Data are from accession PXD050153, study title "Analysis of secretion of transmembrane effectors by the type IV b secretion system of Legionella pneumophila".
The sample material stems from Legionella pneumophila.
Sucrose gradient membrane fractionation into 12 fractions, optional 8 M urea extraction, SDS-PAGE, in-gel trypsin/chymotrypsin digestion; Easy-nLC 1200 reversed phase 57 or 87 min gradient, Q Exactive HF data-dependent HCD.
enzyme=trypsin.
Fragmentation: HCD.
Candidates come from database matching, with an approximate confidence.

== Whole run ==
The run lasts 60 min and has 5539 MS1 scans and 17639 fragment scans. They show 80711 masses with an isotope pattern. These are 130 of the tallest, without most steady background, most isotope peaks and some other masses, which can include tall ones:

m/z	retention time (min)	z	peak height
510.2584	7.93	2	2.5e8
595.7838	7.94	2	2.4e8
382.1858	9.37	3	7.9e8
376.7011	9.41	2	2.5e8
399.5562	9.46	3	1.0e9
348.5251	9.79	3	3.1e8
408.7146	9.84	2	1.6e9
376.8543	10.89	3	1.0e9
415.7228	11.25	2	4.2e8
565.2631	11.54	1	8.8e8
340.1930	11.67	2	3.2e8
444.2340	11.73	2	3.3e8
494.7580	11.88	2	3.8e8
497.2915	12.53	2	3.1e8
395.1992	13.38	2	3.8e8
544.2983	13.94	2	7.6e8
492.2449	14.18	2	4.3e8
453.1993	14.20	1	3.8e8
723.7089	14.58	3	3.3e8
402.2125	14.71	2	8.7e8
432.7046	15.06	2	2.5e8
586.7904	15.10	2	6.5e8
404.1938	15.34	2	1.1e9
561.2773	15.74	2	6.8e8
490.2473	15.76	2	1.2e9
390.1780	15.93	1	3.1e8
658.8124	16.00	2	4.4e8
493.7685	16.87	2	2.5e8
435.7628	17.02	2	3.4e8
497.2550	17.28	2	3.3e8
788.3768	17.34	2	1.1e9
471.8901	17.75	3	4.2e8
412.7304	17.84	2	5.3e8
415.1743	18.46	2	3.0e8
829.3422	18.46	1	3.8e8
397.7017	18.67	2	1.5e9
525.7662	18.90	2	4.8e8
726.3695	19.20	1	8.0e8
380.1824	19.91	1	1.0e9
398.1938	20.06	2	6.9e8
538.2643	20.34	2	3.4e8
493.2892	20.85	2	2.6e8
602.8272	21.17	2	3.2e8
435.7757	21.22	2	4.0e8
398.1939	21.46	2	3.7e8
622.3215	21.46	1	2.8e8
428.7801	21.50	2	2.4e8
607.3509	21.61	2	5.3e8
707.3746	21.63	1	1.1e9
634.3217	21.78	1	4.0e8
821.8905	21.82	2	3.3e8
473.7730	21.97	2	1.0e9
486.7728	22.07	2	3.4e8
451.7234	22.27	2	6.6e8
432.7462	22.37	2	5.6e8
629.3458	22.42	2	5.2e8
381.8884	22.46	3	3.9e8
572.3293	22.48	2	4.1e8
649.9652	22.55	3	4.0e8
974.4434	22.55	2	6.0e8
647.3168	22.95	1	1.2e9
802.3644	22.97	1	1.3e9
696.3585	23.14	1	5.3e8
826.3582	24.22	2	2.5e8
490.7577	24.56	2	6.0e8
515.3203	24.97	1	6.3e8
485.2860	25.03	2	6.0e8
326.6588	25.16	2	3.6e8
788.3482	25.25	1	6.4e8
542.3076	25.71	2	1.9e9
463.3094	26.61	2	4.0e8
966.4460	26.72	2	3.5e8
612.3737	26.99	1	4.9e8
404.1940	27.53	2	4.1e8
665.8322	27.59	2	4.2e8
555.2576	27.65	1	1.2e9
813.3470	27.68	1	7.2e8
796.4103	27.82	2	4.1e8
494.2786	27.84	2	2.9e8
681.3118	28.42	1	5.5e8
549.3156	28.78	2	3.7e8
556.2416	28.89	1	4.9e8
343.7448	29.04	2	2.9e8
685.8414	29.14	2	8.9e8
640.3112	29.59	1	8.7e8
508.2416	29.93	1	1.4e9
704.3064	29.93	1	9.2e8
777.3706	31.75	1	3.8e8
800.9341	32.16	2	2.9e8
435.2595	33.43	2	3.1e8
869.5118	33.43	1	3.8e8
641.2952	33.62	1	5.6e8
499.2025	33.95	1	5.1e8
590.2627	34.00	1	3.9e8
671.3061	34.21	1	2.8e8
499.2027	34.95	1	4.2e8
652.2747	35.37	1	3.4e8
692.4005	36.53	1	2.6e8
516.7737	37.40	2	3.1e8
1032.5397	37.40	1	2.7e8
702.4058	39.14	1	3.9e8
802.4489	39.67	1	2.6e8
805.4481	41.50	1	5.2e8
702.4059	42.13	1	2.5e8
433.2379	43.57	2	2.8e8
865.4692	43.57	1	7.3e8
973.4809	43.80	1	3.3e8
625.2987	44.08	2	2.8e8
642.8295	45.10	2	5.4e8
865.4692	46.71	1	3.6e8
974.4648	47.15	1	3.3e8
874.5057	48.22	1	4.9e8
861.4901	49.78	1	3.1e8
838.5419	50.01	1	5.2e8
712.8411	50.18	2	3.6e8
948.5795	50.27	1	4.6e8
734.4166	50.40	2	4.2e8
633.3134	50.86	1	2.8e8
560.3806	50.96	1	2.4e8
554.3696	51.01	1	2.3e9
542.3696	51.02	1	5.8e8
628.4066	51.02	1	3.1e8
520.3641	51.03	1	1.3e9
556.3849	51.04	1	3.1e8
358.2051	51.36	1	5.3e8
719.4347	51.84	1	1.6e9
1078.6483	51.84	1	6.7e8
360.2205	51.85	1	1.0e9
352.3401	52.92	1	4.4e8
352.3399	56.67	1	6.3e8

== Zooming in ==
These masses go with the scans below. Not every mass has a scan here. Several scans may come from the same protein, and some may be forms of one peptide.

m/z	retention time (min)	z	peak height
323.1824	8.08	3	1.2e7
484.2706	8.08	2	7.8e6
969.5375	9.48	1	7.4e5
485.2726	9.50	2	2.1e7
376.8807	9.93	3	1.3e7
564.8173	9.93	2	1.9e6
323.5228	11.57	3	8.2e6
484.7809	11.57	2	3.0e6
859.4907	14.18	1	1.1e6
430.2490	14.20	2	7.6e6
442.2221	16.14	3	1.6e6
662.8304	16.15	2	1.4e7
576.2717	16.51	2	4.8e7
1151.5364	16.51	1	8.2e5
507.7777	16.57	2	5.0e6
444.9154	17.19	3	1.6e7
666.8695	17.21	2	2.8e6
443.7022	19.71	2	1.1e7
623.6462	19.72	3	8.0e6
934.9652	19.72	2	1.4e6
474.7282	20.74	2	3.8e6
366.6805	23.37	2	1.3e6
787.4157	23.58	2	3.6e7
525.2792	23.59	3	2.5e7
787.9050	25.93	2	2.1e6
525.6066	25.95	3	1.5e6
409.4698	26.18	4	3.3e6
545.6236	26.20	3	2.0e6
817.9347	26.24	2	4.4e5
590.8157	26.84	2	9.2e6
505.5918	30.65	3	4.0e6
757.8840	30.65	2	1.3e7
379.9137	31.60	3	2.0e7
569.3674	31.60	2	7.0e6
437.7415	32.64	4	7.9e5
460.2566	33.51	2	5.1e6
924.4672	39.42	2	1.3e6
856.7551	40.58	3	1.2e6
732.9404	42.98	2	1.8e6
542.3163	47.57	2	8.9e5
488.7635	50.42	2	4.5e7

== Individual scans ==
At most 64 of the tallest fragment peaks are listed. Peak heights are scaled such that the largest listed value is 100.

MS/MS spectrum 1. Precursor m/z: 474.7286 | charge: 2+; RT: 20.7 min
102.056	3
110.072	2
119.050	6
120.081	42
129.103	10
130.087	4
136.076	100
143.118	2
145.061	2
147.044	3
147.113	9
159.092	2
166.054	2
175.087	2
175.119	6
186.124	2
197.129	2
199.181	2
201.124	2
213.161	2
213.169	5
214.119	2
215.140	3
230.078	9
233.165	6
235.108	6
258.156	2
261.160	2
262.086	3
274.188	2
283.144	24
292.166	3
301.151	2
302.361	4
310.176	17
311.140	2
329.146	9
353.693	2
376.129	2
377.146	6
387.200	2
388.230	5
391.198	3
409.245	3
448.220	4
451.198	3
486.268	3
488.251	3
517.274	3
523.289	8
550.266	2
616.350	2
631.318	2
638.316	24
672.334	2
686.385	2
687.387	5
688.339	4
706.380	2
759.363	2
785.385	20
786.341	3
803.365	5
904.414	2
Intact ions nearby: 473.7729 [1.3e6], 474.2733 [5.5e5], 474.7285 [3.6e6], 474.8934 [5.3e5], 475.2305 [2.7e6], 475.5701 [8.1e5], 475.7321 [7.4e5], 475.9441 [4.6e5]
Candidate: YFDNVYK
Confidence: 99%
Assigned peaks:
136.08	imm(Y)
120.08	imm(F)
283.14	a2
638.32	y5
785.39	y6
310.18	y2
129.10	y1-H2O
329.15	int. DNV
147.11	y1
230.08	int. DN
523.29	y4
377.15	int. FDN
130.09	y1-NH3
292.17	y2-H2O
409.25	y3
186.12	int. NV-CO
311.14	b2
214.12	int. NV

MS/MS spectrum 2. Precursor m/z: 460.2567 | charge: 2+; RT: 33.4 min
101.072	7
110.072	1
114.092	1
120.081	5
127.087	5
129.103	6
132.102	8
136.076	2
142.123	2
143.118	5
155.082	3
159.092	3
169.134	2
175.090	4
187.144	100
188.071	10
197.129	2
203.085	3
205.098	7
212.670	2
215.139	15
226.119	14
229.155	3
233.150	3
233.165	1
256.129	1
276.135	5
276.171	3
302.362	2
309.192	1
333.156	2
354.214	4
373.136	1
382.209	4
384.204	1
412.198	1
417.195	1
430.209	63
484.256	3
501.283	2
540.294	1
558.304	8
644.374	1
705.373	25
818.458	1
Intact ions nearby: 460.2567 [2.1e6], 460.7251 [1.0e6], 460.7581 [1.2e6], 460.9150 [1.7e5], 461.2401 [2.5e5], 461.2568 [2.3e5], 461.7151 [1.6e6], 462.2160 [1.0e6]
Candidate: TLFKPGAW
Confidence: 99%
Assigned peaks:
187.14	a2
430.21	y4
705.37	y6
215.14	b2
226.12	int. PGA
558.30	y5
205.10	y1
276.14	y2
120.08	imm(F)
127.09	int. PG-CO
354.21	int. KPGA
155.08	int. PG
159.09	imm(W)
276.17	int. FK
333.16	y3
197.13	b2-H2O
412.20	y4-H2O
818.46	y7
644.37	b6

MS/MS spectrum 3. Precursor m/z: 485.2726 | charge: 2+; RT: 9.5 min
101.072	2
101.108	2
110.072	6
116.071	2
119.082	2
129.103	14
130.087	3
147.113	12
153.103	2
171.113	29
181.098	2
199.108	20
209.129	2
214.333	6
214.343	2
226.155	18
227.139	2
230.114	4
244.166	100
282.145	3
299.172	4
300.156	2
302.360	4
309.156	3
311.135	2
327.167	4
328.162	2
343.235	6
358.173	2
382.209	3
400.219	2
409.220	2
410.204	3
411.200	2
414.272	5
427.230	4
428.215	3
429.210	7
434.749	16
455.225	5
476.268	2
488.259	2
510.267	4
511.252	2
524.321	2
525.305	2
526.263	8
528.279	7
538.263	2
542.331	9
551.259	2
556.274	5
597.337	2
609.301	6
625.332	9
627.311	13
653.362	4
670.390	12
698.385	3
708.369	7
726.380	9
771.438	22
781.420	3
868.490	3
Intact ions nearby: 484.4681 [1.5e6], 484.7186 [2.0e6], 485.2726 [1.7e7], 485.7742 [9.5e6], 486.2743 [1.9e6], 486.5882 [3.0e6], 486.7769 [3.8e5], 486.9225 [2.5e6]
Candidate: TPTQQAVPK
Confidence: 99%
Assigned peaks:
244.17	y2
171.11	a2
771.44	y7
199.11	b2
226.16	y2-H2O
434.75	y8 2+
129.10	y1-H2O
627.31	b6
670.39	y6
147.11	y1
542.33	y5
625.33	int. PTQQAV
726.38	b7
526.26	int. PTQQA
528.28	a5
429.21	int. TQQA
708.37	b7-H2O
609.30	b6-H2O
343.24	y3
455.23	int. PTQQ
556.27	b5
414.27	y4
427.23	int. QQAV
230.11	int. TQ
327.17	int. PTQ
299.17	int. QAV
653.36	y6-NH3
410.20	b4-H2O
868.49	y8
309.16	int. PTQ-H2O
698.39	a7
428.22	b4
282.15	b3-H2O
130.09	y1-NH3
328.16	int. QQA
525.31	y5-NH3
358.17	int. TQQ
538.26	b5-H2O
227.14	y2-NH3
300.16	b3
101.11	imm(K)
400.22	a4
101.07	imm(Q)
181.10	b2-H2O
476.27	precursor-H2O 2+

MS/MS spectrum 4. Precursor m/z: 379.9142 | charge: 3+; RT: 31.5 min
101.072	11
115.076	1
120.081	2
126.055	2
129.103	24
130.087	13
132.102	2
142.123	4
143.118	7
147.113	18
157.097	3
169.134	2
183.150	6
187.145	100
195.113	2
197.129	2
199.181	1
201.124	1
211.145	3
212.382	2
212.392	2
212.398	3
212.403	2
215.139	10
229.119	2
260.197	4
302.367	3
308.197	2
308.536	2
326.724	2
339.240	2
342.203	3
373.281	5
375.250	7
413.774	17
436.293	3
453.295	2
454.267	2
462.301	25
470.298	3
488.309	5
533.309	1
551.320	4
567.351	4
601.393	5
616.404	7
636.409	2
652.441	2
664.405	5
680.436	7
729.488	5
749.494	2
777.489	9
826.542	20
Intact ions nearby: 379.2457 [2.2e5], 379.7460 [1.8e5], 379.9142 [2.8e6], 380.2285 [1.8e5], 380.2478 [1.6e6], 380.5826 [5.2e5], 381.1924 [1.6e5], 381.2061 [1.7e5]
Candidate: TLPPIKDLIK
Confidence: 99%
Assigned peaks:
187.15	y3 2+
462.30	y8 2+
129.10	y1-H2O
826.54	y7
147.11	y1
413.77	y7 2+
130.09	y1-NH3
215.14	b2
616.40	y5
680.44	int. PIKDLI
183.15	int. LP-CO
488.31	y4
373.28	y3
664.41	int. PPIKDL
729.49	y6
551.32	int. PPIKD
567.35	int. PIKDL
260.20	y2
436.29	int. PPIK
211.15	int. LP
342.20	int. DLI
470.30	y4-H2O
454.27	int. PIKD
308.20	int. LPP
229.12	int. DL
197.13	b2-H2O
195.11	int. PP
308.54	y8 3+
453.30	y8-H2O 2+
339.24	int. PIK
201.12	int. DL-CO

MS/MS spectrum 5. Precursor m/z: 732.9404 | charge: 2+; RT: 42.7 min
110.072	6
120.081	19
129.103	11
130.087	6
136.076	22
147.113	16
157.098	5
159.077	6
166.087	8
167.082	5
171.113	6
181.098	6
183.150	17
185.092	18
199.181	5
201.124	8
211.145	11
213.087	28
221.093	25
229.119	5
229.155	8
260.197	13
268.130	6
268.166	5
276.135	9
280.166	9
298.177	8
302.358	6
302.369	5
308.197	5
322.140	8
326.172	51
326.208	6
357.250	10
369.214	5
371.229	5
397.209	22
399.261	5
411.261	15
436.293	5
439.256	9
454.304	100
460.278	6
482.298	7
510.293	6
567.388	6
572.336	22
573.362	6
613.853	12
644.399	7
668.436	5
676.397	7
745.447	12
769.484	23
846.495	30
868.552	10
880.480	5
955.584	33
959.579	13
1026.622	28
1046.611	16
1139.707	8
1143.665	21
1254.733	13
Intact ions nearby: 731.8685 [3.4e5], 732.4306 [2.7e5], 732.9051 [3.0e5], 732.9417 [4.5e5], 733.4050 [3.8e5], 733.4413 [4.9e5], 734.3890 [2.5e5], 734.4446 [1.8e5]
Candidate: LPDLASVTTLPPIK
Confidence: 99%
Assigned peaks:
454.30	y4
326.17	b3
955.58	y9
1026.62	y10
213.09	int. PD
769.48	y7
397.21	int. PDLA
185.09	int. PD-CO
183.15	a2
147.11	y1
411.26	a4
260.20	y2
1254.73	y12
211.15	b2
129.10	y1-H2O
868.55	y8
357.25	y3
439.26	b4
1139.71	y11
201.12	int. VT
298.18	a3
676.40	y13 2+
482.30	a5
510.29	b5
130.09	y1-NH3
567.39	y5
159.08	int. AS
668.44	y6
436.29	y4-H2O
308.20	int. LPP
880.48	b9-H2O
229.12	int. DL
371.23	int. LASV

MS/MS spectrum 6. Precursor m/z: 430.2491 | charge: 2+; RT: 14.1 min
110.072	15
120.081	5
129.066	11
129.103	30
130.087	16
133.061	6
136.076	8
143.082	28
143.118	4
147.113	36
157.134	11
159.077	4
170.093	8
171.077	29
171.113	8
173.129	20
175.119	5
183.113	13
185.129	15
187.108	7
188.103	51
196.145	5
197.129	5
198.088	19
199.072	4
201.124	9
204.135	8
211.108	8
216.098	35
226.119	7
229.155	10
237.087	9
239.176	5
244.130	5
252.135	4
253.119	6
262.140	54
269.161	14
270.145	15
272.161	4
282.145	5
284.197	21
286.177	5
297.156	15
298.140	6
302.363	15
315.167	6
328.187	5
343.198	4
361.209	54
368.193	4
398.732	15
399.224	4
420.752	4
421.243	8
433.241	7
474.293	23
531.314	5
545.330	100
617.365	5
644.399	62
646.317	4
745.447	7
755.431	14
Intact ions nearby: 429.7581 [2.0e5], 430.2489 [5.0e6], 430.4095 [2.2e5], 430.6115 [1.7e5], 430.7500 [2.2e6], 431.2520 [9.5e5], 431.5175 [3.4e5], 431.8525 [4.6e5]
Candidate: NTVAIVDK
Confidence: 99%
Assigned peaks:
545.33	y5
644.40	y6
361.21	y3
262.14	y2
188.10	a2
147.11	y1
216.10	b2
129.10	y1-H2O
474.29	y4
284.20	int. VAI
173.13	int. TV-CO
198.09	b2-H2O
130.09	y1-NH3
185.13	int. AI
297.16	b3-H2O
183.11	int. TV-H2O
157.13	int. AI-CO
201.12	int. TV
421.24	precursor-H2O 2+
171.11	int. VA
745.45	y7
298.14	b3-NH3
315.17	b3
244.13	y2-H2O
328.19	int. IVD
272.16	int. TVA
368.19	b4-H2O
143.12	int. VA-CO
343.20	y3-H2O
199.07	b2-NH3
399.22	int. AIVD

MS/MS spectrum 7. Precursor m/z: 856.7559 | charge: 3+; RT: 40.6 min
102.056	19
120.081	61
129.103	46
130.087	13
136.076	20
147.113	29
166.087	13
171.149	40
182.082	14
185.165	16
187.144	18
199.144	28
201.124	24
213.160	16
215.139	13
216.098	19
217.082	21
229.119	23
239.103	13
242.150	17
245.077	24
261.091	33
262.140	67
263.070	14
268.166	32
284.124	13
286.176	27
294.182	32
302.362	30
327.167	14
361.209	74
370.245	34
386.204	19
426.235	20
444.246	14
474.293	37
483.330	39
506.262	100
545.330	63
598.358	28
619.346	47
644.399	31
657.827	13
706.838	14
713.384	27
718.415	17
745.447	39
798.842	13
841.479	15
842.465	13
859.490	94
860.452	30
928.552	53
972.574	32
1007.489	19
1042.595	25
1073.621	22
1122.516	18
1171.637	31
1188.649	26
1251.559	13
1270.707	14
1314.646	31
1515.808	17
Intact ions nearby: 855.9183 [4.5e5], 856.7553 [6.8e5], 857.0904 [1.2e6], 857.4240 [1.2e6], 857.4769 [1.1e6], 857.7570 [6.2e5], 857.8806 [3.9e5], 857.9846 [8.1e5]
Against scan 6, the neutral mass is about 1708.76 Da heavier. Shared peaks include scan 6's y1, y2, y3, y4, y5, y6 and y7.
Candidate: KQILDDFM[Oxidation]DEEDTLNTVAIVDK
Confidence: 99%
Assigned peaks:
859.49	y8
361.21	y3
262.14	y2
545.33	y5
120.08	imm(F)
129.10	y1-H2O
745.45	y7
483.33	b4
474.29	y4
370.25	b3
972.57	y9
644.40	y6
860.45	b7
147.11	y1
598.36	b5
713.38	b6
1188.65	y11
201.12	int. TV
245.08	int. DE
229.12	int. LD
1073.62	y10
217.08	int. DT
102.06	imm(E)
1007.49	b8
386.20	int. NTVA
216.10	int. NT
1122.52	b9
187.14	int. TL-CO
242.15	int. QI
213.16	int. IV
185.17	int. IV-CO
841.48	y8-H2O
263.07	int. M[Oxidation]D
1251.56	b10
798.84	b13 2+
842.47	y8-NH3
130.09	y1-NH3
215.14	int. TL

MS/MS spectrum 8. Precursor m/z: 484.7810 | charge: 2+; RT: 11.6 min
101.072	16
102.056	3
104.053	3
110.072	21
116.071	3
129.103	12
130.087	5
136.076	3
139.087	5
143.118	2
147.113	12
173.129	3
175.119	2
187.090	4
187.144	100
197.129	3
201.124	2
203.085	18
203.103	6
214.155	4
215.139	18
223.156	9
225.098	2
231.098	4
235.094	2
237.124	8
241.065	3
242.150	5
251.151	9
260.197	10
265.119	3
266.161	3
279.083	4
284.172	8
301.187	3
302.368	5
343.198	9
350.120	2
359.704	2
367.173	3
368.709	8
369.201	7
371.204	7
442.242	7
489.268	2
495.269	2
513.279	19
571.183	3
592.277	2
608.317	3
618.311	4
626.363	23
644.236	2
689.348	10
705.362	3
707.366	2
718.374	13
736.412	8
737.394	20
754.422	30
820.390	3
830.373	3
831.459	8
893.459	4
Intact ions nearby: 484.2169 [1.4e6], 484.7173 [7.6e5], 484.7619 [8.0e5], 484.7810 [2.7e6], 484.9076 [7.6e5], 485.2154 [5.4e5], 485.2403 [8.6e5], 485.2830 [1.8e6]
Candidate: TIQLAASHK
Confidence: 99%
Assigned peaks:
187.14	a2
754.42	y7
626.36	y6
110.07	imm(H)
737.39	y7-NH3
513.28	y5
215.14	b2
101.07	imm(Q)
147.11	y1
129.10	y1-H2O
343.20	b3
368.71	y7-H2O 2+
736.41	y7-H2O
284.17	y2
442.24	y4
371.20	y3
369.20	y7-NH3 2+
242.15	int. IQ
130.09	y1-NH3
214.16	int. IQ-CO
197.13	b2-H2O
266.16	y2-H2O
367.17	int. AASH
225.10	int. SH
495.27	y5-H2O

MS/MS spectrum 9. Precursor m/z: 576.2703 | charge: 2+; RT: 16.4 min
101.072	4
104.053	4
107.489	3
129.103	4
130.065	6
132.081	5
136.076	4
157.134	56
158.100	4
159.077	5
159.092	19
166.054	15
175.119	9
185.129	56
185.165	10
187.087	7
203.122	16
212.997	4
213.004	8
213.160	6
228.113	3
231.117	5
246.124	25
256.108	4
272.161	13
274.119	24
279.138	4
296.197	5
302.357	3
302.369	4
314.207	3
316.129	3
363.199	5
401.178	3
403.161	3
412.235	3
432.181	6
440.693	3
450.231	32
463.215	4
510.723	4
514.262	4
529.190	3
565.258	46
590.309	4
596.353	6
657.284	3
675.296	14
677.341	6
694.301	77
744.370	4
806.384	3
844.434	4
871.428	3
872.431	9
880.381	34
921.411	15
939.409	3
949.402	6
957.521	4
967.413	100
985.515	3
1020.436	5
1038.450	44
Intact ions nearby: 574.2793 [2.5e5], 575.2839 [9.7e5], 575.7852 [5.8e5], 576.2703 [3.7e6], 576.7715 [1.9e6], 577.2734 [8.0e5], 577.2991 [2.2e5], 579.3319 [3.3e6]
Candidate: IASWEDSSTR
Confidence: 99%
Assigned peaks:
967.41	y8
694.30	y6
157.13	a2
185.13	b2
565.26	y5
1038.45	y9
880.38	y7
450.23	y4
246.12	int. SW-CO
274.12	int. SW
159.09	imm(W)
272.16	b3
175.12	y1
432.18	y7-NH3 2+
949.40	y8-H2O
159.08	int. AS
363.20	y3
1020.44	y9-H2O
256.11	int. SW-H2O
510.72	y9-H2O 2+
440.69	y7 2+
403.16	int. SWE
316.13	int. WE

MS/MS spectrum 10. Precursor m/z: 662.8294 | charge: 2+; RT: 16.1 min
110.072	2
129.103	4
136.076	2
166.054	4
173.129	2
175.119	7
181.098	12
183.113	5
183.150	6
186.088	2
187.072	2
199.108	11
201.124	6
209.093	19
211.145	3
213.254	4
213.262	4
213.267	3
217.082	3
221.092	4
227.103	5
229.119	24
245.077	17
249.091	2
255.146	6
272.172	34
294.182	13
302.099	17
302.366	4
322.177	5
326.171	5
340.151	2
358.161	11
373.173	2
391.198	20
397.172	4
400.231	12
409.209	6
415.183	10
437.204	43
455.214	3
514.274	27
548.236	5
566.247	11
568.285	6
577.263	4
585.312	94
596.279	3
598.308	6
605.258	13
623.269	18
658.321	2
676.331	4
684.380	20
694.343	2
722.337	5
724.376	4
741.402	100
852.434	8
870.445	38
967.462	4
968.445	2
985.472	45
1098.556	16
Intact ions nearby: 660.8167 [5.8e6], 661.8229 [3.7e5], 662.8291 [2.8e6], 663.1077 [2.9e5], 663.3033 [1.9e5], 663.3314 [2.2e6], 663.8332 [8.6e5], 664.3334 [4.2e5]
Candidate: EPLDEGVANQPR
Confidence: 99%
Assigned peaks:
741.40	y7
585.31	y5
985.47	y9
437.20	b4-H2O
870.45	y8
272.17	y2
514.27	y4
229.12	int. LD
684.38	y6
209.09	b2-H2O
623.27	b6-H2O
245.08	int. DE
302.10	int. DEG
1098.56	y10
400.23	y3
199.11	a2
566.25	b5-H2O
358.16	int. LDE
415.18	int. LDEG
852.43	y8-H2O
175.12	y1
255.15	y2-NH3
598.31	y11 2+
201.12	int. LD-CO
183.15	int. PL-CO
568.29	y5-NH3
227.10	b2
326.17	int. PLD
722.34	b7-H2O
322.18	b3-H2O
724.38	y7-NH3
967.46	y9-H2O
217.08	int. DE-CO
211.15	int. PL
455.21	b4
340.15	int. LDE-H2O
968.45	y9-NH3
187.07	int. EG
186.09	int. AN

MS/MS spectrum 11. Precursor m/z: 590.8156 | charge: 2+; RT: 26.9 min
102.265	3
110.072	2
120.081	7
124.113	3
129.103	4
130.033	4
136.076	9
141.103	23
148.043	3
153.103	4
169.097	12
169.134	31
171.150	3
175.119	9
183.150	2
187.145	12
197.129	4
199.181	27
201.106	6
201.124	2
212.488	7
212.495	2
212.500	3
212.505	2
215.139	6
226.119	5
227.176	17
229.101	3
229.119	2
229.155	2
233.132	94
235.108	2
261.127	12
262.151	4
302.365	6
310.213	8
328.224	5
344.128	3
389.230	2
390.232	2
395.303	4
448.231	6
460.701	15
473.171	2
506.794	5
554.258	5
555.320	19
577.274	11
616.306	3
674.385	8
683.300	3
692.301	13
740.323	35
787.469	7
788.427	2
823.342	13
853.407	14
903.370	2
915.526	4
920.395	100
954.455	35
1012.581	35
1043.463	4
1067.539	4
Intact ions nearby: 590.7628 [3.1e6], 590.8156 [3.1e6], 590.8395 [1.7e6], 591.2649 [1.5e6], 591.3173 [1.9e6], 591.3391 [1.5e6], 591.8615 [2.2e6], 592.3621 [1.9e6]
Candidate: ILTIGEYESR
Confidence: 99%
Assigned peaks:
954.46	y8
740.32	y6
199.18	a2
227.18	b2
853.41	y7
136.08	imm(Y)
175.12	y1
310.21	b3-H2O
554.26	y4
328.22	b3
1067.54	y9
262.15	y2
683.30	y5

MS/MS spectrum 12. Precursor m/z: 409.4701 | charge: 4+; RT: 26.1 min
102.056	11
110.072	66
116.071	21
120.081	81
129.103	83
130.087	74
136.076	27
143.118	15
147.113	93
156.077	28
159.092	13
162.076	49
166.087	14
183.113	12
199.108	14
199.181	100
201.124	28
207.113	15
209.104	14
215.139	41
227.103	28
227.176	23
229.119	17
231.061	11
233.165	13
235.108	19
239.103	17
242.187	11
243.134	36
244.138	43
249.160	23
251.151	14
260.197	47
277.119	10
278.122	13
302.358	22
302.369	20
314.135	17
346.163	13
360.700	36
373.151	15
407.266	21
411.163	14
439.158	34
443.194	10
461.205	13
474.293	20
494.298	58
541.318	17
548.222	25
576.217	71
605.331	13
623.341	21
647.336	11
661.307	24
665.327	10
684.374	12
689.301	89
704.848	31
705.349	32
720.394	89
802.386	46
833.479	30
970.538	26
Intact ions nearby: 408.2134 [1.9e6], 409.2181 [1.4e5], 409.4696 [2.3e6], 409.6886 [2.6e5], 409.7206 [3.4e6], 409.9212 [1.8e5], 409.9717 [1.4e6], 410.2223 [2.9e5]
Candidate: IIDDAHHLPESFIK
Confidence: 99%
Assigned peaks:
199.18	a2
147.11	y1
720.39	y6
129.10	y1-H2O
120.08	imm(F)
130.09	y1-NH3
110.07	imm(H)
494.30	y4
260.20	y2
802.39	b7
360.70	y6 2+
439.16	int. DDAH
705.35	y12 2+ isotope
704.85	y12 2+
833.48	y7
227.10	int. PE
201.12	int. ID-CO
970.54	y8
227.18	b2
407.27	y3
623.34	y5
235.11	int. SF
229.12	int. ID
314.14	int. PES
207.11	int. SF-CO
199.11	int. PE-CO
209.10	int. AH
251.15	int. HL
461.21	int. PESF
605.33	y5-H2O
346.16	int. AHH
102.06	imm(E)
231.06	int. DD
647.34	y11 2+
242.19	y2-H2O
665.33	b6

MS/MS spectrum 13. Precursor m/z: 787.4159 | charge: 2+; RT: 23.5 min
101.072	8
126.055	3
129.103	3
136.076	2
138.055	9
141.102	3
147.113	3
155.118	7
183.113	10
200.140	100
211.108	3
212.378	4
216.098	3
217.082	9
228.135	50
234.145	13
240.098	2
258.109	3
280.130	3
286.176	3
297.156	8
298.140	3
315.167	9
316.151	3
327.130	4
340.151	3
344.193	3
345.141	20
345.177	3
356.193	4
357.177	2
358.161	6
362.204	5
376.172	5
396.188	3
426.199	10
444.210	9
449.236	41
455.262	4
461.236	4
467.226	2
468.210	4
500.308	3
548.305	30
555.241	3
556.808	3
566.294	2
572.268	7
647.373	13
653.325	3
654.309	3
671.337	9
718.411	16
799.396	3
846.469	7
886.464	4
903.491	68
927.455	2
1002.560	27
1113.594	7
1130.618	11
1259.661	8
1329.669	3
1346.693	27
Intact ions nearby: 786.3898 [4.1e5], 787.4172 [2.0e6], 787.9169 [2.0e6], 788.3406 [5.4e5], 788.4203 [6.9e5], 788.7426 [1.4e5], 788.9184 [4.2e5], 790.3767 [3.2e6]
Candidate: NISEQVGQAVVSQSK
Confidence: 99%
Assigned peaks:
200.14	a2
903.49	y9
228.14	b2
449.24	y4
548.31	y5
1002.56	y10
1346.69	y13
345.14	int. SEQ
718.41	y7
647.37	y6
234.15	y2
1130.62	y11
426.20	b4-H2O
444.21	b4
217.08	int. SE
671.34	b6
315.17	b3
101.07	imm(Q)
297.16	b3-H2O
1259.66	y12
1113.59	y11-NH3
572.27	b5
846.47	y8
362.20	y3
356.19	int. VGQA
886.46	y9-NH3
327.13	int. SEQ-H2O
211.11	b2-NH3
345.18	y3-NH3
147.11	y1
298.14	b3-NH3
1329.67	y13-NH3
258.11	int. EQ
653.33	b6-H2O
654.31	b6-NH3
556.81	y11-H2O 2+
344.19	y3-H2O
129.10	y1-H2O
555.24	b5-NH3
216.10	int. SQ
286.18	int. VVS
240.10	int. EQ-H2O
927.46	b9
357.18	int. EQV

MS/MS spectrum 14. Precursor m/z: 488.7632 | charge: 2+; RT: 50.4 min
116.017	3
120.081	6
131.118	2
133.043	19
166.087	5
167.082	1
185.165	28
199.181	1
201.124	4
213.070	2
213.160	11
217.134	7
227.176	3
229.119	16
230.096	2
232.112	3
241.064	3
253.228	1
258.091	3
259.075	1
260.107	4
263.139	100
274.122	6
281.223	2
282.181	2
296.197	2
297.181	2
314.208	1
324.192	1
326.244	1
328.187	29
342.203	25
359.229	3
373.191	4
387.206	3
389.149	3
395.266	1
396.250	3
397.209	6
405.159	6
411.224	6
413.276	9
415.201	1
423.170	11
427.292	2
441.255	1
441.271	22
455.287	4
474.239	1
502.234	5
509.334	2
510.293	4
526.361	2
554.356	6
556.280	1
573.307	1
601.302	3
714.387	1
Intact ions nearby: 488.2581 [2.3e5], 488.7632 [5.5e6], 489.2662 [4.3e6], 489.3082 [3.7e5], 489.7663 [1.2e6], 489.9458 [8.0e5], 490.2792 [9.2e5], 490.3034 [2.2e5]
Candidate: no confident match

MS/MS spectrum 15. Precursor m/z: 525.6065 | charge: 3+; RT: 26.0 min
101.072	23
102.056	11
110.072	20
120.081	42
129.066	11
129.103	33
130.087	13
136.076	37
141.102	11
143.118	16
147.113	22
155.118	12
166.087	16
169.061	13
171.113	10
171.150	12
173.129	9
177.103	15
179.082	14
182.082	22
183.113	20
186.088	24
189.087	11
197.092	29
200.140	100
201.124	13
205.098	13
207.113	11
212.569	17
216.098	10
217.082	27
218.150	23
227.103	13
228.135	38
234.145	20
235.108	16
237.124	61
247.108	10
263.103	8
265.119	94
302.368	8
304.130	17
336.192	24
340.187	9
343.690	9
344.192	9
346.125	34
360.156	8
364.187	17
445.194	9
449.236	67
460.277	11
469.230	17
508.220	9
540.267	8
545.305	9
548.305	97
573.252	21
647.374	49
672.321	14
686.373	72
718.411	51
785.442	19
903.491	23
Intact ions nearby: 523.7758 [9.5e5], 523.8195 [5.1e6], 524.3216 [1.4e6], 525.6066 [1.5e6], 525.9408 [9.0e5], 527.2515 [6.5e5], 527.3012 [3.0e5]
Against scan 13, this peptide measures about 0.98 Da heavier. The peaks in common include scan 13's b2, y1, y2, y4, y5, y6, y7 and y9. Moved by the same mass: scan 13's b5 to 573.25, b6 to 672.32.
Candidate: NISEQ[Deamidated]VGQAVVSQSK
Confidence: 70%
Competing matches: N[Deamidated]ISEQVGQAVVSQSK (prob. 10%)
Assigned peaks under the best match:
200.14	a2
548.31	y5
449.24	y4
718.41	y7
647.37	y6
228.14	b2
346.13	int. SEQ[Deamidated]
129.10	y1-H2O
903.49	y9
101.07	imm(Q)
147.11	y1
573.25	b5
234.15	y2
672.32	b6
130.09	y1-NH3
102.06	imm(E)
344.19	y3-H2O
445.19	int. SEQ[Deamidated]V

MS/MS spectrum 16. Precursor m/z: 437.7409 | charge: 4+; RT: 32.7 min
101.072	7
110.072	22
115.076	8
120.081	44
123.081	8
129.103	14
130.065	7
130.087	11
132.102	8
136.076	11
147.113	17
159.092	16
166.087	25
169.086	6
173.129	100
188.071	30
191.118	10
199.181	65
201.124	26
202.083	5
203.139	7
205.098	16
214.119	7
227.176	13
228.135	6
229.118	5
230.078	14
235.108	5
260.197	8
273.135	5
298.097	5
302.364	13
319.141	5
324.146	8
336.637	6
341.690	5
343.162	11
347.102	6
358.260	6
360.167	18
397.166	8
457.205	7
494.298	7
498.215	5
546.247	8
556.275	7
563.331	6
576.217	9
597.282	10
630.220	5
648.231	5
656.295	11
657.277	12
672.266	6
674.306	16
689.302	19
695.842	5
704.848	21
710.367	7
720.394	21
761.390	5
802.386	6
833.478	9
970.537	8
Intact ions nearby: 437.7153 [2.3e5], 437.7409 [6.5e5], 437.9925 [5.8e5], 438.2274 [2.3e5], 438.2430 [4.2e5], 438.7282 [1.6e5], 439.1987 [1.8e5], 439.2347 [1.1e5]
Relative to scan 12, the neutral mass is about 113.08 Da heavier. The peaks in common include that scan's b2, y1, y2, y4, y6, y7, y8 and y12 2+.
Candidate: LIIDDAHHLPESFIK
Confidence: 99%
Assigned peaks:
199.18	a2
120.08	imm(F)
110.07	imm(H)
720.39	y6
704.85	y12 2+
147.11	y1
129.10	y1-H2O
227.18	b2
130.09	y1-NH3
833.48	y7
260.20	y2
970.54	y8
494.30	y4
695.84	y12-H2O 2+
761.39	y13 2+

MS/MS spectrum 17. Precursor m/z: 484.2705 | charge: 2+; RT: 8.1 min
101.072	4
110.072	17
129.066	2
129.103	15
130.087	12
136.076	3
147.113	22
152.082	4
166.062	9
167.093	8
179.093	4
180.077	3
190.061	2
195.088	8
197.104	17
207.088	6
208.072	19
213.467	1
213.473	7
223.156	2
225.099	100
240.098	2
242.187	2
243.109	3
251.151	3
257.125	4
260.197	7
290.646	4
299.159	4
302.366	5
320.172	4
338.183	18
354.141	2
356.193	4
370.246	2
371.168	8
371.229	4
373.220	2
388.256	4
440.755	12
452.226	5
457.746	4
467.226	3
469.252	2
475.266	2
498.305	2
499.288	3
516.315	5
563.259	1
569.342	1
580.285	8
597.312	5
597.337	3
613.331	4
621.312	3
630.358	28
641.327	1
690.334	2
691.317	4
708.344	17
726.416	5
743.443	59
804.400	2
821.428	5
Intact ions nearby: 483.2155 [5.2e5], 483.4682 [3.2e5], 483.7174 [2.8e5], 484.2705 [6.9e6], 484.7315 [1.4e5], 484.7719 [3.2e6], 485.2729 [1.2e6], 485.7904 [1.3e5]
Candidate: SHLNQQIK
Confidence: 99%
Assigned peaks:
225.10	b2
743.44	y6
630.36	y5
147.11	y1
338.18	b3
197.10	a2
708.34	b6
110.07	imm(H)
129.10	y1-H2O
130.09	y1-NH3
440.76	y7 2+
371.17	int. NQQ
580.29	b5
260.20	y2
207.09	b2-H2O
726.42	y6-NH3
821.43	b7
516.32	y4
452.23	b4
257.13	int. QQ
101.07	imm(Q)
388.26	y3
691.32	b6-NH3
356.19	int. LNQ
320.17	b3-H2O
290.65	b5 2+
371.23	y3-NH3
613.33	y5-NH3
243.11	int. NQ
499.29	y4-NH3
251.15	int. HL
223.16	int. HL-CO
370.25	y3-H2O
498.31	y4-H2O
242.19	y2-H2O
690.33	b6-H2O
804.40	b7-NH3
475.27	precursor-H2O 2+
563.26	b5-NH3

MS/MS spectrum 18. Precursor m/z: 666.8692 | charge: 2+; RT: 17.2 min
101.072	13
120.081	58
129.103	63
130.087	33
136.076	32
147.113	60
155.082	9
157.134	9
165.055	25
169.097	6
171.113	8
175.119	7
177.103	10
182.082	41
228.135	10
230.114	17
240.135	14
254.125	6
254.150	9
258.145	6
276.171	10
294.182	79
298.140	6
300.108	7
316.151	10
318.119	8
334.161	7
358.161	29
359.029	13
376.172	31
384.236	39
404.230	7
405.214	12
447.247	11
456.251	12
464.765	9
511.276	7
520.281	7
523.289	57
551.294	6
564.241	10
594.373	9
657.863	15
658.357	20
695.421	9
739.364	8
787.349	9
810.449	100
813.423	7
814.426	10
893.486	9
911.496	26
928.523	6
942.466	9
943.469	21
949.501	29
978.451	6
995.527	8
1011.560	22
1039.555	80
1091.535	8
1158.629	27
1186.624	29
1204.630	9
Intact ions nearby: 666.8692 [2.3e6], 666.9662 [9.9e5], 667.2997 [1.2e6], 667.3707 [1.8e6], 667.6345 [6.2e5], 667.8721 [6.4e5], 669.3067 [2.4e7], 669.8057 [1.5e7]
Candidate: INRPLTDTQFK
Confidence: 99%
Assigned peaks:
810.45	b7
1039.56	b9
294.18	y2
129.10	y1-H2O
147.11	y1
120.08	imm(F)
523.29	y4
384.24	b3
130.09	y1-NH3
949.50	y8
1186.62	b10
1158.63	a10
911.50	b8
1011.56	a9
658.36	precursor-NH3 2+
230.11	int. TQ
657.86	precursor-H2O 2+
101.07	imm(Q)
456.25	b8 2+
405.21	y3-NH3
447.25	b8-H2O 2+
276.17	y2-H2O
228.14	b2
893.49	b8-H2O
594.37	b5
695.42	b6
739.36	y6
520.28	b9 2+
511.28	b9-H2O 2+
404.23	y3-H2O

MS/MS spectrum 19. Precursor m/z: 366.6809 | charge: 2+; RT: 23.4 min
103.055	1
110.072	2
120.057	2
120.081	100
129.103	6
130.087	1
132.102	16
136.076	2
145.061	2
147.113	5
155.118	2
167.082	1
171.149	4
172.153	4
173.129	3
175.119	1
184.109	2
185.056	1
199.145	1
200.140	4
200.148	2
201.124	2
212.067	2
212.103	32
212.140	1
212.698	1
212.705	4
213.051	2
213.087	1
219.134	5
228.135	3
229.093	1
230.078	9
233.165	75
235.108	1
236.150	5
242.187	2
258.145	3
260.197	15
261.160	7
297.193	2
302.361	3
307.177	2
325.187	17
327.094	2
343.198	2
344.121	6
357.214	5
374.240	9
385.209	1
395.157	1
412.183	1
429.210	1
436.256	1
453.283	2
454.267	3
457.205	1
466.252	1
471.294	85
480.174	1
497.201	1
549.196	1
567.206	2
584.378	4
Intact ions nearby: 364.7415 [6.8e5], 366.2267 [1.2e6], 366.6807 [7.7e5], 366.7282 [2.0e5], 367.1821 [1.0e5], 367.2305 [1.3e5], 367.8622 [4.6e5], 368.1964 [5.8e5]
Candidate: DNNIGSL
Confidence: 70%
Assigned peaks:
132.10	y1
230.08	b2
344.12	b3
219.13	y2
258.15	y3-H2O
212.07	b2-H2O
327.09	b3-NH3
201.12	y2-H2O
213.05	b2-NH3
457.21	b4
497.20	b5-NH3
429.21	a4

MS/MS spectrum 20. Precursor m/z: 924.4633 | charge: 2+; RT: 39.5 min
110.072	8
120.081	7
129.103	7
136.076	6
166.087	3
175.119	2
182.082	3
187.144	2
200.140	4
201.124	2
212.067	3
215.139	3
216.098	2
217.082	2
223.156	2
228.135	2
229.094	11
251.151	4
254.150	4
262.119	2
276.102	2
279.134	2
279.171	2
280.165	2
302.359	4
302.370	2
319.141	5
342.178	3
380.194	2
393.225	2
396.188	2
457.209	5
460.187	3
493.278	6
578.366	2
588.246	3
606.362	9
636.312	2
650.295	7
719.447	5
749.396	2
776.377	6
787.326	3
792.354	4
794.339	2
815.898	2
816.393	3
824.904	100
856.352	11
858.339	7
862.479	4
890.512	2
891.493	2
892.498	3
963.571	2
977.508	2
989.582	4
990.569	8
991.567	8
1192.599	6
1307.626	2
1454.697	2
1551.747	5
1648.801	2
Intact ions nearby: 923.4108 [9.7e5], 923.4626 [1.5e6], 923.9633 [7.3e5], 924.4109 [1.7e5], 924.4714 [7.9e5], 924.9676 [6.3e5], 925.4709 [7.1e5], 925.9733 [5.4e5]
Candidate: AKPPFDSQDIINEFAR
Confidence: 90%
Assigned peaks:
824.90	y14 2+
120.08	imm(F)
776.38	y13 2+
1192.60	y10
1551.75	y13
457.21	int. PPFD
862.48	y7
200.14	b2
816.39	y14-NH3 2+
280.17	b3-NH3
228.14	int. IN
1307.63	y11
175.12	y1
815.90	y14-H2O 2+
977.51	y8
749.40	y6
393.23	y3
1648.80	y14
636.31	y5
216.10	int. SQ
1454.70	y12

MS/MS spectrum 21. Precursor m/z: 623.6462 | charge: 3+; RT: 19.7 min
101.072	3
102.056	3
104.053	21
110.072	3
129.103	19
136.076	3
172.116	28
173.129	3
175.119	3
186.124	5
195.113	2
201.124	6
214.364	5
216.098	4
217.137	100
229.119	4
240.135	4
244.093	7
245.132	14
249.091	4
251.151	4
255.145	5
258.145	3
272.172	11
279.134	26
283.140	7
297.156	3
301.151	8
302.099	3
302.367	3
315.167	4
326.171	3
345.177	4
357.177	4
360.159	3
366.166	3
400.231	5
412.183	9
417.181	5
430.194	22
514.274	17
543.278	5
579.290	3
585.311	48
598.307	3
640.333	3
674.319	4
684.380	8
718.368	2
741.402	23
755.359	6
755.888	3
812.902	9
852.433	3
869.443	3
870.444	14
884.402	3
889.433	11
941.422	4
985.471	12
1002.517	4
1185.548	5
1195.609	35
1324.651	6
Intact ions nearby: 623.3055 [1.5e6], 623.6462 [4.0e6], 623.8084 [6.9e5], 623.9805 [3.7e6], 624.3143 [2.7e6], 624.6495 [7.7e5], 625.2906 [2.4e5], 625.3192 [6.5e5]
Relative to scan 10, this peptide measures about 544.27 Da heavier. Shared peaks include that scan's y3, y4, y5, y6, y7, y8, y9 and y11 2+.
Candidate: MIDGKEPLDEGVANQPR
Confidence: 99%
Assigned peaks:
217.14	a2
585.31	y5
1195.61	y11
741.40	y7
430.19	int. DGKE
104.05	imm(M)
514.27	y4
870.44	y8
245.13	b2
985.47	y9
272.17	y2
812.90	y15 2+
301.15	int. DGK
684.38	y6
1324.65	y12
201.12	int. ID-CO
1185.55	b11
255.15	y2-NH3
400.23	y3
186.12	int. GK
417.18	b4
674.32	b6
240.14	int. KE-H2O
229.12	int. ID
357.18	int. EGVA
315.17	int. GKE
102.06	imm(E)
175.12	y1
326.17	int. PLD
598.31	y11 2+
869.44	y16 2+
101.07	imm(Q)
258.15	int. KE
302.10	int. DEG
852.43	y8-H2O
360.16	b3
297.16	int. GKE-H2O
718.37	y13-NH3 2+

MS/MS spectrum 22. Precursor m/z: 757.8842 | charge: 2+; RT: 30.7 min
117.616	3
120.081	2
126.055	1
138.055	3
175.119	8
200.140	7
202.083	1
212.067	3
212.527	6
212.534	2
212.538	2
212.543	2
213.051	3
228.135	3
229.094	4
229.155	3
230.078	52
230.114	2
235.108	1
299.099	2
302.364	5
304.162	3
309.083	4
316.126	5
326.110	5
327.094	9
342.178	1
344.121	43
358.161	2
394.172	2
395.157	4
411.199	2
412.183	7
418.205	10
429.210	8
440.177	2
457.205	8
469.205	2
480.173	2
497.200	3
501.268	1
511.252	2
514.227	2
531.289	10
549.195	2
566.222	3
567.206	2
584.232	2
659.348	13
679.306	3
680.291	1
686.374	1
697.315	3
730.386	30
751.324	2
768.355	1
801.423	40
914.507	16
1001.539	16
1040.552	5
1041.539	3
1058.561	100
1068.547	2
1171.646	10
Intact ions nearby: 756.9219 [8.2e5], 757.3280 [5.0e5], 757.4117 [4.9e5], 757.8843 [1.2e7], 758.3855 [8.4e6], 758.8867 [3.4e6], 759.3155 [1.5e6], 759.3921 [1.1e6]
Candidate: DNNIGSLAAQINER
Confidence: 98%
Assigned peaks:
1058.56	y10
230.08	b2
344.12	b3
801.42	y7
730.39	y6
1001.54	y9
914.51	y8
659.35	y5
1171.65	y11
418.21	y3
531.29	y4
327.09	b3-NH3
457.21	b4
175.12	y1
429.21	a4
200.14	int. NI-CO
1040.55	y10-H2O
326.11	b3-H2O
316.13	a3
229.09	int. NN
228.14	int. NI
212.07	b2-H2O
304.16	y2
1041.54	y10-NH3
497.20	b5-NH3
697.32	b7-NH3
213.05	b2-NH3
584.23	b6-NH3
440.18	b4-NH3
514.23	b5
342.18	int. NNI
501.27	y9 2+
768.36	b8-NH3
202.08	a2

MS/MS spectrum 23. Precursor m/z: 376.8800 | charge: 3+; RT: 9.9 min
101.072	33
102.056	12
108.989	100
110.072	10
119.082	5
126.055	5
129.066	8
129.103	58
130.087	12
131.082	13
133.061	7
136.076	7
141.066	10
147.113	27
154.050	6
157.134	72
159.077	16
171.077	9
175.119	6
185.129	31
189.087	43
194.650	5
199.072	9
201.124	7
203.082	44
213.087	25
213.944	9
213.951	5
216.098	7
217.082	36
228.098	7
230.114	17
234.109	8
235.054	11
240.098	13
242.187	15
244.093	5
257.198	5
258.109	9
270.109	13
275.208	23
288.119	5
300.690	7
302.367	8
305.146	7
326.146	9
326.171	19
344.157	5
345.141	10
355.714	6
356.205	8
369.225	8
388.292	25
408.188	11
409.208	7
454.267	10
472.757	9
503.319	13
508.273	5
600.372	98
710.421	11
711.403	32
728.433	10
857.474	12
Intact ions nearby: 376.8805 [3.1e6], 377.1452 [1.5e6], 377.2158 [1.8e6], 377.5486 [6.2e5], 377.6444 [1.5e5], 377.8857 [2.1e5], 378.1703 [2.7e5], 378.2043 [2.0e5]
Candidate: LASEQPDIKK
Confidence: 99%
Assigned peaks:
600.37	y5
157.13	a2
129.10	y1-H2O
101.07	imm(Q)
711.40	y6-NH3
185.13	b2
147.11	y1
388.29	y3
275.21	y2
326.17	int. PDI
270.11	int. ASE-H2O
503.32	y4
857.47	y7
102.06	imm(E)
130.09	y1-NH3
710.42	y6-H2O
728.43	y6
345.14	int. SEQ
454.27	int. PDIK
472.76	y8 2+
356.21	y6-NH3 2+
300.69	y5 2+
355.71	y6-H2O 2+
257.20	y2-H2O
508.27	y9 2+
194.65	y3 2+
288.12	int. ASE

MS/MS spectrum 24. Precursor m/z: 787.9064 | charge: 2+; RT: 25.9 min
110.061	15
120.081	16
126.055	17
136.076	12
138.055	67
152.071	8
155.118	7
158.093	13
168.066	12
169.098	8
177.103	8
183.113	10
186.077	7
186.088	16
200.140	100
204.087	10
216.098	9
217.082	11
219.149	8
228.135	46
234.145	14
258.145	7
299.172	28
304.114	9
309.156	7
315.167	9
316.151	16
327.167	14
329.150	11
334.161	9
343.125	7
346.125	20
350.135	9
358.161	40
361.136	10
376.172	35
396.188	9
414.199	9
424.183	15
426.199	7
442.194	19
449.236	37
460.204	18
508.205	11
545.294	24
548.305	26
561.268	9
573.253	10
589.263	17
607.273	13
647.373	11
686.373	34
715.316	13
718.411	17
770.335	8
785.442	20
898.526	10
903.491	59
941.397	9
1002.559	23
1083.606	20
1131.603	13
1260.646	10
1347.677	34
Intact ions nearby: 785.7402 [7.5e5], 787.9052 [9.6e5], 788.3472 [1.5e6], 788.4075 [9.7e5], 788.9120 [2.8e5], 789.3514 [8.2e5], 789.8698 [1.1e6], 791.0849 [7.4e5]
Compared with scan 13, this peptide measures about 0.98 Da heavier. The peaks in common include that scan's b3, y2, y4, y5, y6, y7, y9 and y10. Shifted by that mass: scan 13's b5 to 573.25, y11 to 1131.60, y12 to 1260.65, y13 to 1347.68.
Candidate: NISEQ[Deamidated]VGQAVVSQSK
Confidence: 99%
Assigned peaks:
200.14	a2
903.49	y9
228.14	b2
358.16	int. EQ[Deamidated]V
449.24	y4
1347.68	y13
299.17	int. QAV
548.31	y5
1002.56	y10
346.13	int. SEQ[Deamidated]
718.41	y7
234.15	y2
1131.60	y11
647.37	y6
573.25	b5
1260.65	y12
315.17	b3
414.20	int. Q[Deamidated]VGQ
426.20	b4-H2O

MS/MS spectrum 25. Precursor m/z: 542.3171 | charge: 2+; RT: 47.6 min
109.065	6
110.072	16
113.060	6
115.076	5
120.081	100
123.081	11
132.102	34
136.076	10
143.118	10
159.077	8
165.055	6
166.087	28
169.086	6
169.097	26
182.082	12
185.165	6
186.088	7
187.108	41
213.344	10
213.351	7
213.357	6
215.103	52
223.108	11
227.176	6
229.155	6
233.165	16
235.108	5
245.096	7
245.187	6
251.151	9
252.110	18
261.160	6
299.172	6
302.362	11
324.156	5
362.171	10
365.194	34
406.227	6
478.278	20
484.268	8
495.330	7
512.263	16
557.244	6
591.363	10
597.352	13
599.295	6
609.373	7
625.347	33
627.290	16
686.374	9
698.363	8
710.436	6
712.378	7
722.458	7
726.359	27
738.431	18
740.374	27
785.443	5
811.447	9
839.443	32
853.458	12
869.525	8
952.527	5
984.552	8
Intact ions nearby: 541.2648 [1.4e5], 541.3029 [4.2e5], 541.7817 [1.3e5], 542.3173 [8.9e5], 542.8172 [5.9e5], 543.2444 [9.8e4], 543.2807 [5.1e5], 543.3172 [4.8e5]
Candidate: VDFINHLIL
Confidence: 99%
Assigned peaks:
120.08	imm(F)
215.10	b2
187.11	a2
132.10	y1
365.19	int. INH
839.44	b7
726.36	b6
478.28	int. INHL
252.11	int. NH
233.17	int. FI-CO
512.26	int. FINH
110.07	imm(H)
362.17	b3
251.15	int. HL
811.45	a7
484.27	y8-NH3 2+
984.55	y8
869.53	y7
698.36	a6
609.37	y5
722.46	y6
495.33	y4
245.19	y2
261.16	int. FI
227.18	y2-H2O
952.53	b8

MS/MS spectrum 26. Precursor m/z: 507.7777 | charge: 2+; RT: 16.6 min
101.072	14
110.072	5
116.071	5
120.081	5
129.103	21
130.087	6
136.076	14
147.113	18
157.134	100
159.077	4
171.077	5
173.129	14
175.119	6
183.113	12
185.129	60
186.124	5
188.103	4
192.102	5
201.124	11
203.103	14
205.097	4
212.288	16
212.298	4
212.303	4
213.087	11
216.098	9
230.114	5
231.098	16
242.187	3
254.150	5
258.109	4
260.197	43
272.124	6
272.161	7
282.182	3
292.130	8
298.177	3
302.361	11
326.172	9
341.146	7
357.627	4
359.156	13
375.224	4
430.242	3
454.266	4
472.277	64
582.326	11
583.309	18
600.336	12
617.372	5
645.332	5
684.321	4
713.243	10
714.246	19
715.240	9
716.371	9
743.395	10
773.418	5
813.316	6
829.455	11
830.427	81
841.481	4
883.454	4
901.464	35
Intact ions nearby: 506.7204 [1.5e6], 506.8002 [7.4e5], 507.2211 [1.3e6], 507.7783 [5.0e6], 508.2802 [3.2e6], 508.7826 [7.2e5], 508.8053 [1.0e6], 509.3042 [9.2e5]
Against scan 23, the neutral mass is about 114.08 Da lighter. Shared peaks include scan 23's b2 and y1. Moved by the same mass: scan 23's y7 to 743.40 (y6 here).
Candidate: LASE[Methyl]QPDIK
Confidence: 90%
Assigned peaks:
157.13	a2
830.43	y7
472.28	y4
185.13	b2
260.20	y2
901.46	y8
129.10	y1-H2O
147.11	y1
583.31	y5-NH3
231.10	int. SE[Methyl]
101.07	imm(Q)
203.10	int. SE[Methyl]-CO
359.16	int. SE[Methyl]Q
600.34	y5
582.33	y5-H2O
213.09	int. PD
743.40	y6
326.17	int. PDI
272.16	b3
341.15	int. QPD
272.12	int. E[Methyl]Q
130.09	y1-NH3
254.15	b3-H2O
883.45	y8-H2O
454.27	y4-H2O
375.22	y3
159.08	int. AS
242.19	y2-H2O

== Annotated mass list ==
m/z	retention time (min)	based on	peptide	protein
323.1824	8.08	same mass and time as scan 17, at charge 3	SHLNQQIK	SPOR domain-containing protein (A0AAN5PEV8)
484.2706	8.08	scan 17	SHLNQQIK	SPOR domain-containing protein (A0AAN5PEV8)
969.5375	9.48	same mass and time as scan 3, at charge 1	TPTQQAVPK	SPOR domain-containing protein (A0AAN5PEV8)
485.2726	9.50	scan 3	TPTQQAVPK	SPOR domain-containing protein (A0AAN5PEV8)
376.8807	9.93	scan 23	LASEQPDIKK	SPOR domain-containing protein (A0AAN5PEV8)
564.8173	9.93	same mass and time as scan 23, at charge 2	LASEQPDIKK	SPOR domain-containing protein (A0AAN5PEV8)
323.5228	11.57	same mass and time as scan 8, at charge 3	TIQLAASHK	SPOR domain-containing protein (A0AAN5PEV8)
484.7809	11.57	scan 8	TIQLAASHK	SPOR domain-containing protein (A0AAN5PEV8)
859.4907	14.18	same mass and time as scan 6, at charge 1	NTVAIVDK	SPOR domain-containing protein (A0AAN5PEV8)
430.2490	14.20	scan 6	NTVAIVDK	SPOR domain-containing protein (A0AAN5PEV8)
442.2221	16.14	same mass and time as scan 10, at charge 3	EPLDEGVANQPR	SPOR domain-containing protein (A0AAN5PEV8)
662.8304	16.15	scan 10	EPLDEGVANQPR	SPOR domain-containing protein (A0AAN5PEV8)
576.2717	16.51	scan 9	IASWEDSSTR	SPOR domain-containing protein (A0AAN5PEV8)
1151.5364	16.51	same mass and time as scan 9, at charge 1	IASWEDSSTR	SPOR domain-containing protein (A0AAN5PEV8)
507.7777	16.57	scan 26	LASE[Methyl]QPDIK	SPOR domain-containing protein (A0AAN5PEV8)
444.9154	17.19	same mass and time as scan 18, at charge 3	INRPLTDTQFK	SPOR domain-containing protein (A0AAN5PEV8)
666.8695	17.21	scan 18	INRPLTDTQFK	SPOR domain-containing protein (A0AAN5PEV8)
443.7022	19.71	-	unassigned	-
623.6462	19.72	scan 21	MIDGKEPLDEGVANQPR	SPOR domain-containing protein (A0AAN5PEV8)
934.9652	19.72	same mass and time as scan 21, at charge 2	MIDGKEPLDEGVANQPR	SPOR domain-containing protein (A0AAN5PEV8)
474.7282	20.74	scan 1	YFDNVYK	SPOR domain-containing protein (A0AAN5PEV8)
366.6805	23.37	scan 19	DNNIGSL (uncertain)	SPOR domain-containing protein (A0AAN5PEV8), if the peptide is right
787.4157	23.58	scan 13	NISEQVGQAVVSQSK	SPOR domain-containing protein (A0AAN5PEV8)
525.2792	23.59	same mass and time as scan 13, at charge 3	NISEQVGQAVVSQSK	SPOR domain-containing protein (A0AAN5PEV8)
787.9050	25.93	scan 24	NISEQ[Deamidated]VGQAVVSQSK	SPOR domain-containing protein (A0AAN5PEV8)
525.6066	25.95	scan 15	NISEQ[Deamidated]VGQAVVSQSK (uncertain)	SPOR domain-containing protein (A0AAN5PEV8), if the peptide is right
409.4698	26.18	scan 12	IIDDAHHLPESFIK	SPOR domain-containing protein (A0AAN5PEV8)
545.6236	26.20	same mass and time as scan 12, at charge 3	IIDDAHHLPESFIK	SPOR domain-containing protein (A0AAN5PEV8)
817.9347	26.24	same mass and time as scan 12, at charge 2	IIDDAHHLPESFIK	SPOR domain-containing protein (A0AAN5PEV8)
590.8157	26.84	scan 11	ILTIGEYESR	SPOR domain-containing protein (A0AAN5PEV8)
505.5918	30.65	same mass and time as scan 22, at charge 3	DNNIGSLAAQINER	SPOR domain-containing protein (A0AAN5PEV8)
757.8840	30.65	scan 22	DNNIGSLAAQINER	SPOR domain-containing protein (A0AAN5PEV8)
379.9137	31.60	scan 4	TLPPIKDLIK	SPOR domain-containing protein (A0AAN5PEV8)
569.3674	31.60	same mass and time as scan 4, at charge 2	TLPPIKDLIK	SPOR domain-containing protein (A0AAN5PEV8)
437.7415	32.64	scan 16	LIIDDAHHLPESFIK	SPOR domain-containing protein (A0AAN5PEV8)
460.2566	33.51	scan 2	TLFKPGAW	SPOR domain-containing protein (A0AAN5PEV8)
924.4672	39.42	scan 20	AKPPFDSQDIINEFAR	SPOR domain-containing protein (A0AAN5PEV8)
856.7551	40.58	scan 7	KQILDDFM[Oxidation]DEEDTLNTVAIVDK	SPOR domain-containing protein (A0AAN5PEV8)
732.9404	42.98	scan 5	LPDLASVTTLPPIK	SPOR domain-containing protein (A0AAN5PEV8)
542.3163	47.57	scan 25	VDFINHLIL	SPOR domain-containing protein (A0AAN5PEV8)
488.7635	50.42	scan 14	unassigned	-

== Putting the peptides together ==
- Scans 1, 2, 3, 4, 5, 6, 7, 8, 9, 10, 11, 12, 13, 16, 17, 18, 20, 21, 22, 23, 24, 25 and 26: 22 peptides of SPOR domain-containing protein (JBJ86_05245, A0AAN5PEV8). These scans cover residues 1-25, 29-37, 62-69, 75-90, 98-111, 117-131, 199-209, 264-270, 278-304, 311-320, 330-351, 362-376, 388-397, 404-412 and 443-452 of its 483 residues. Scans 15 and 19 may belong here too.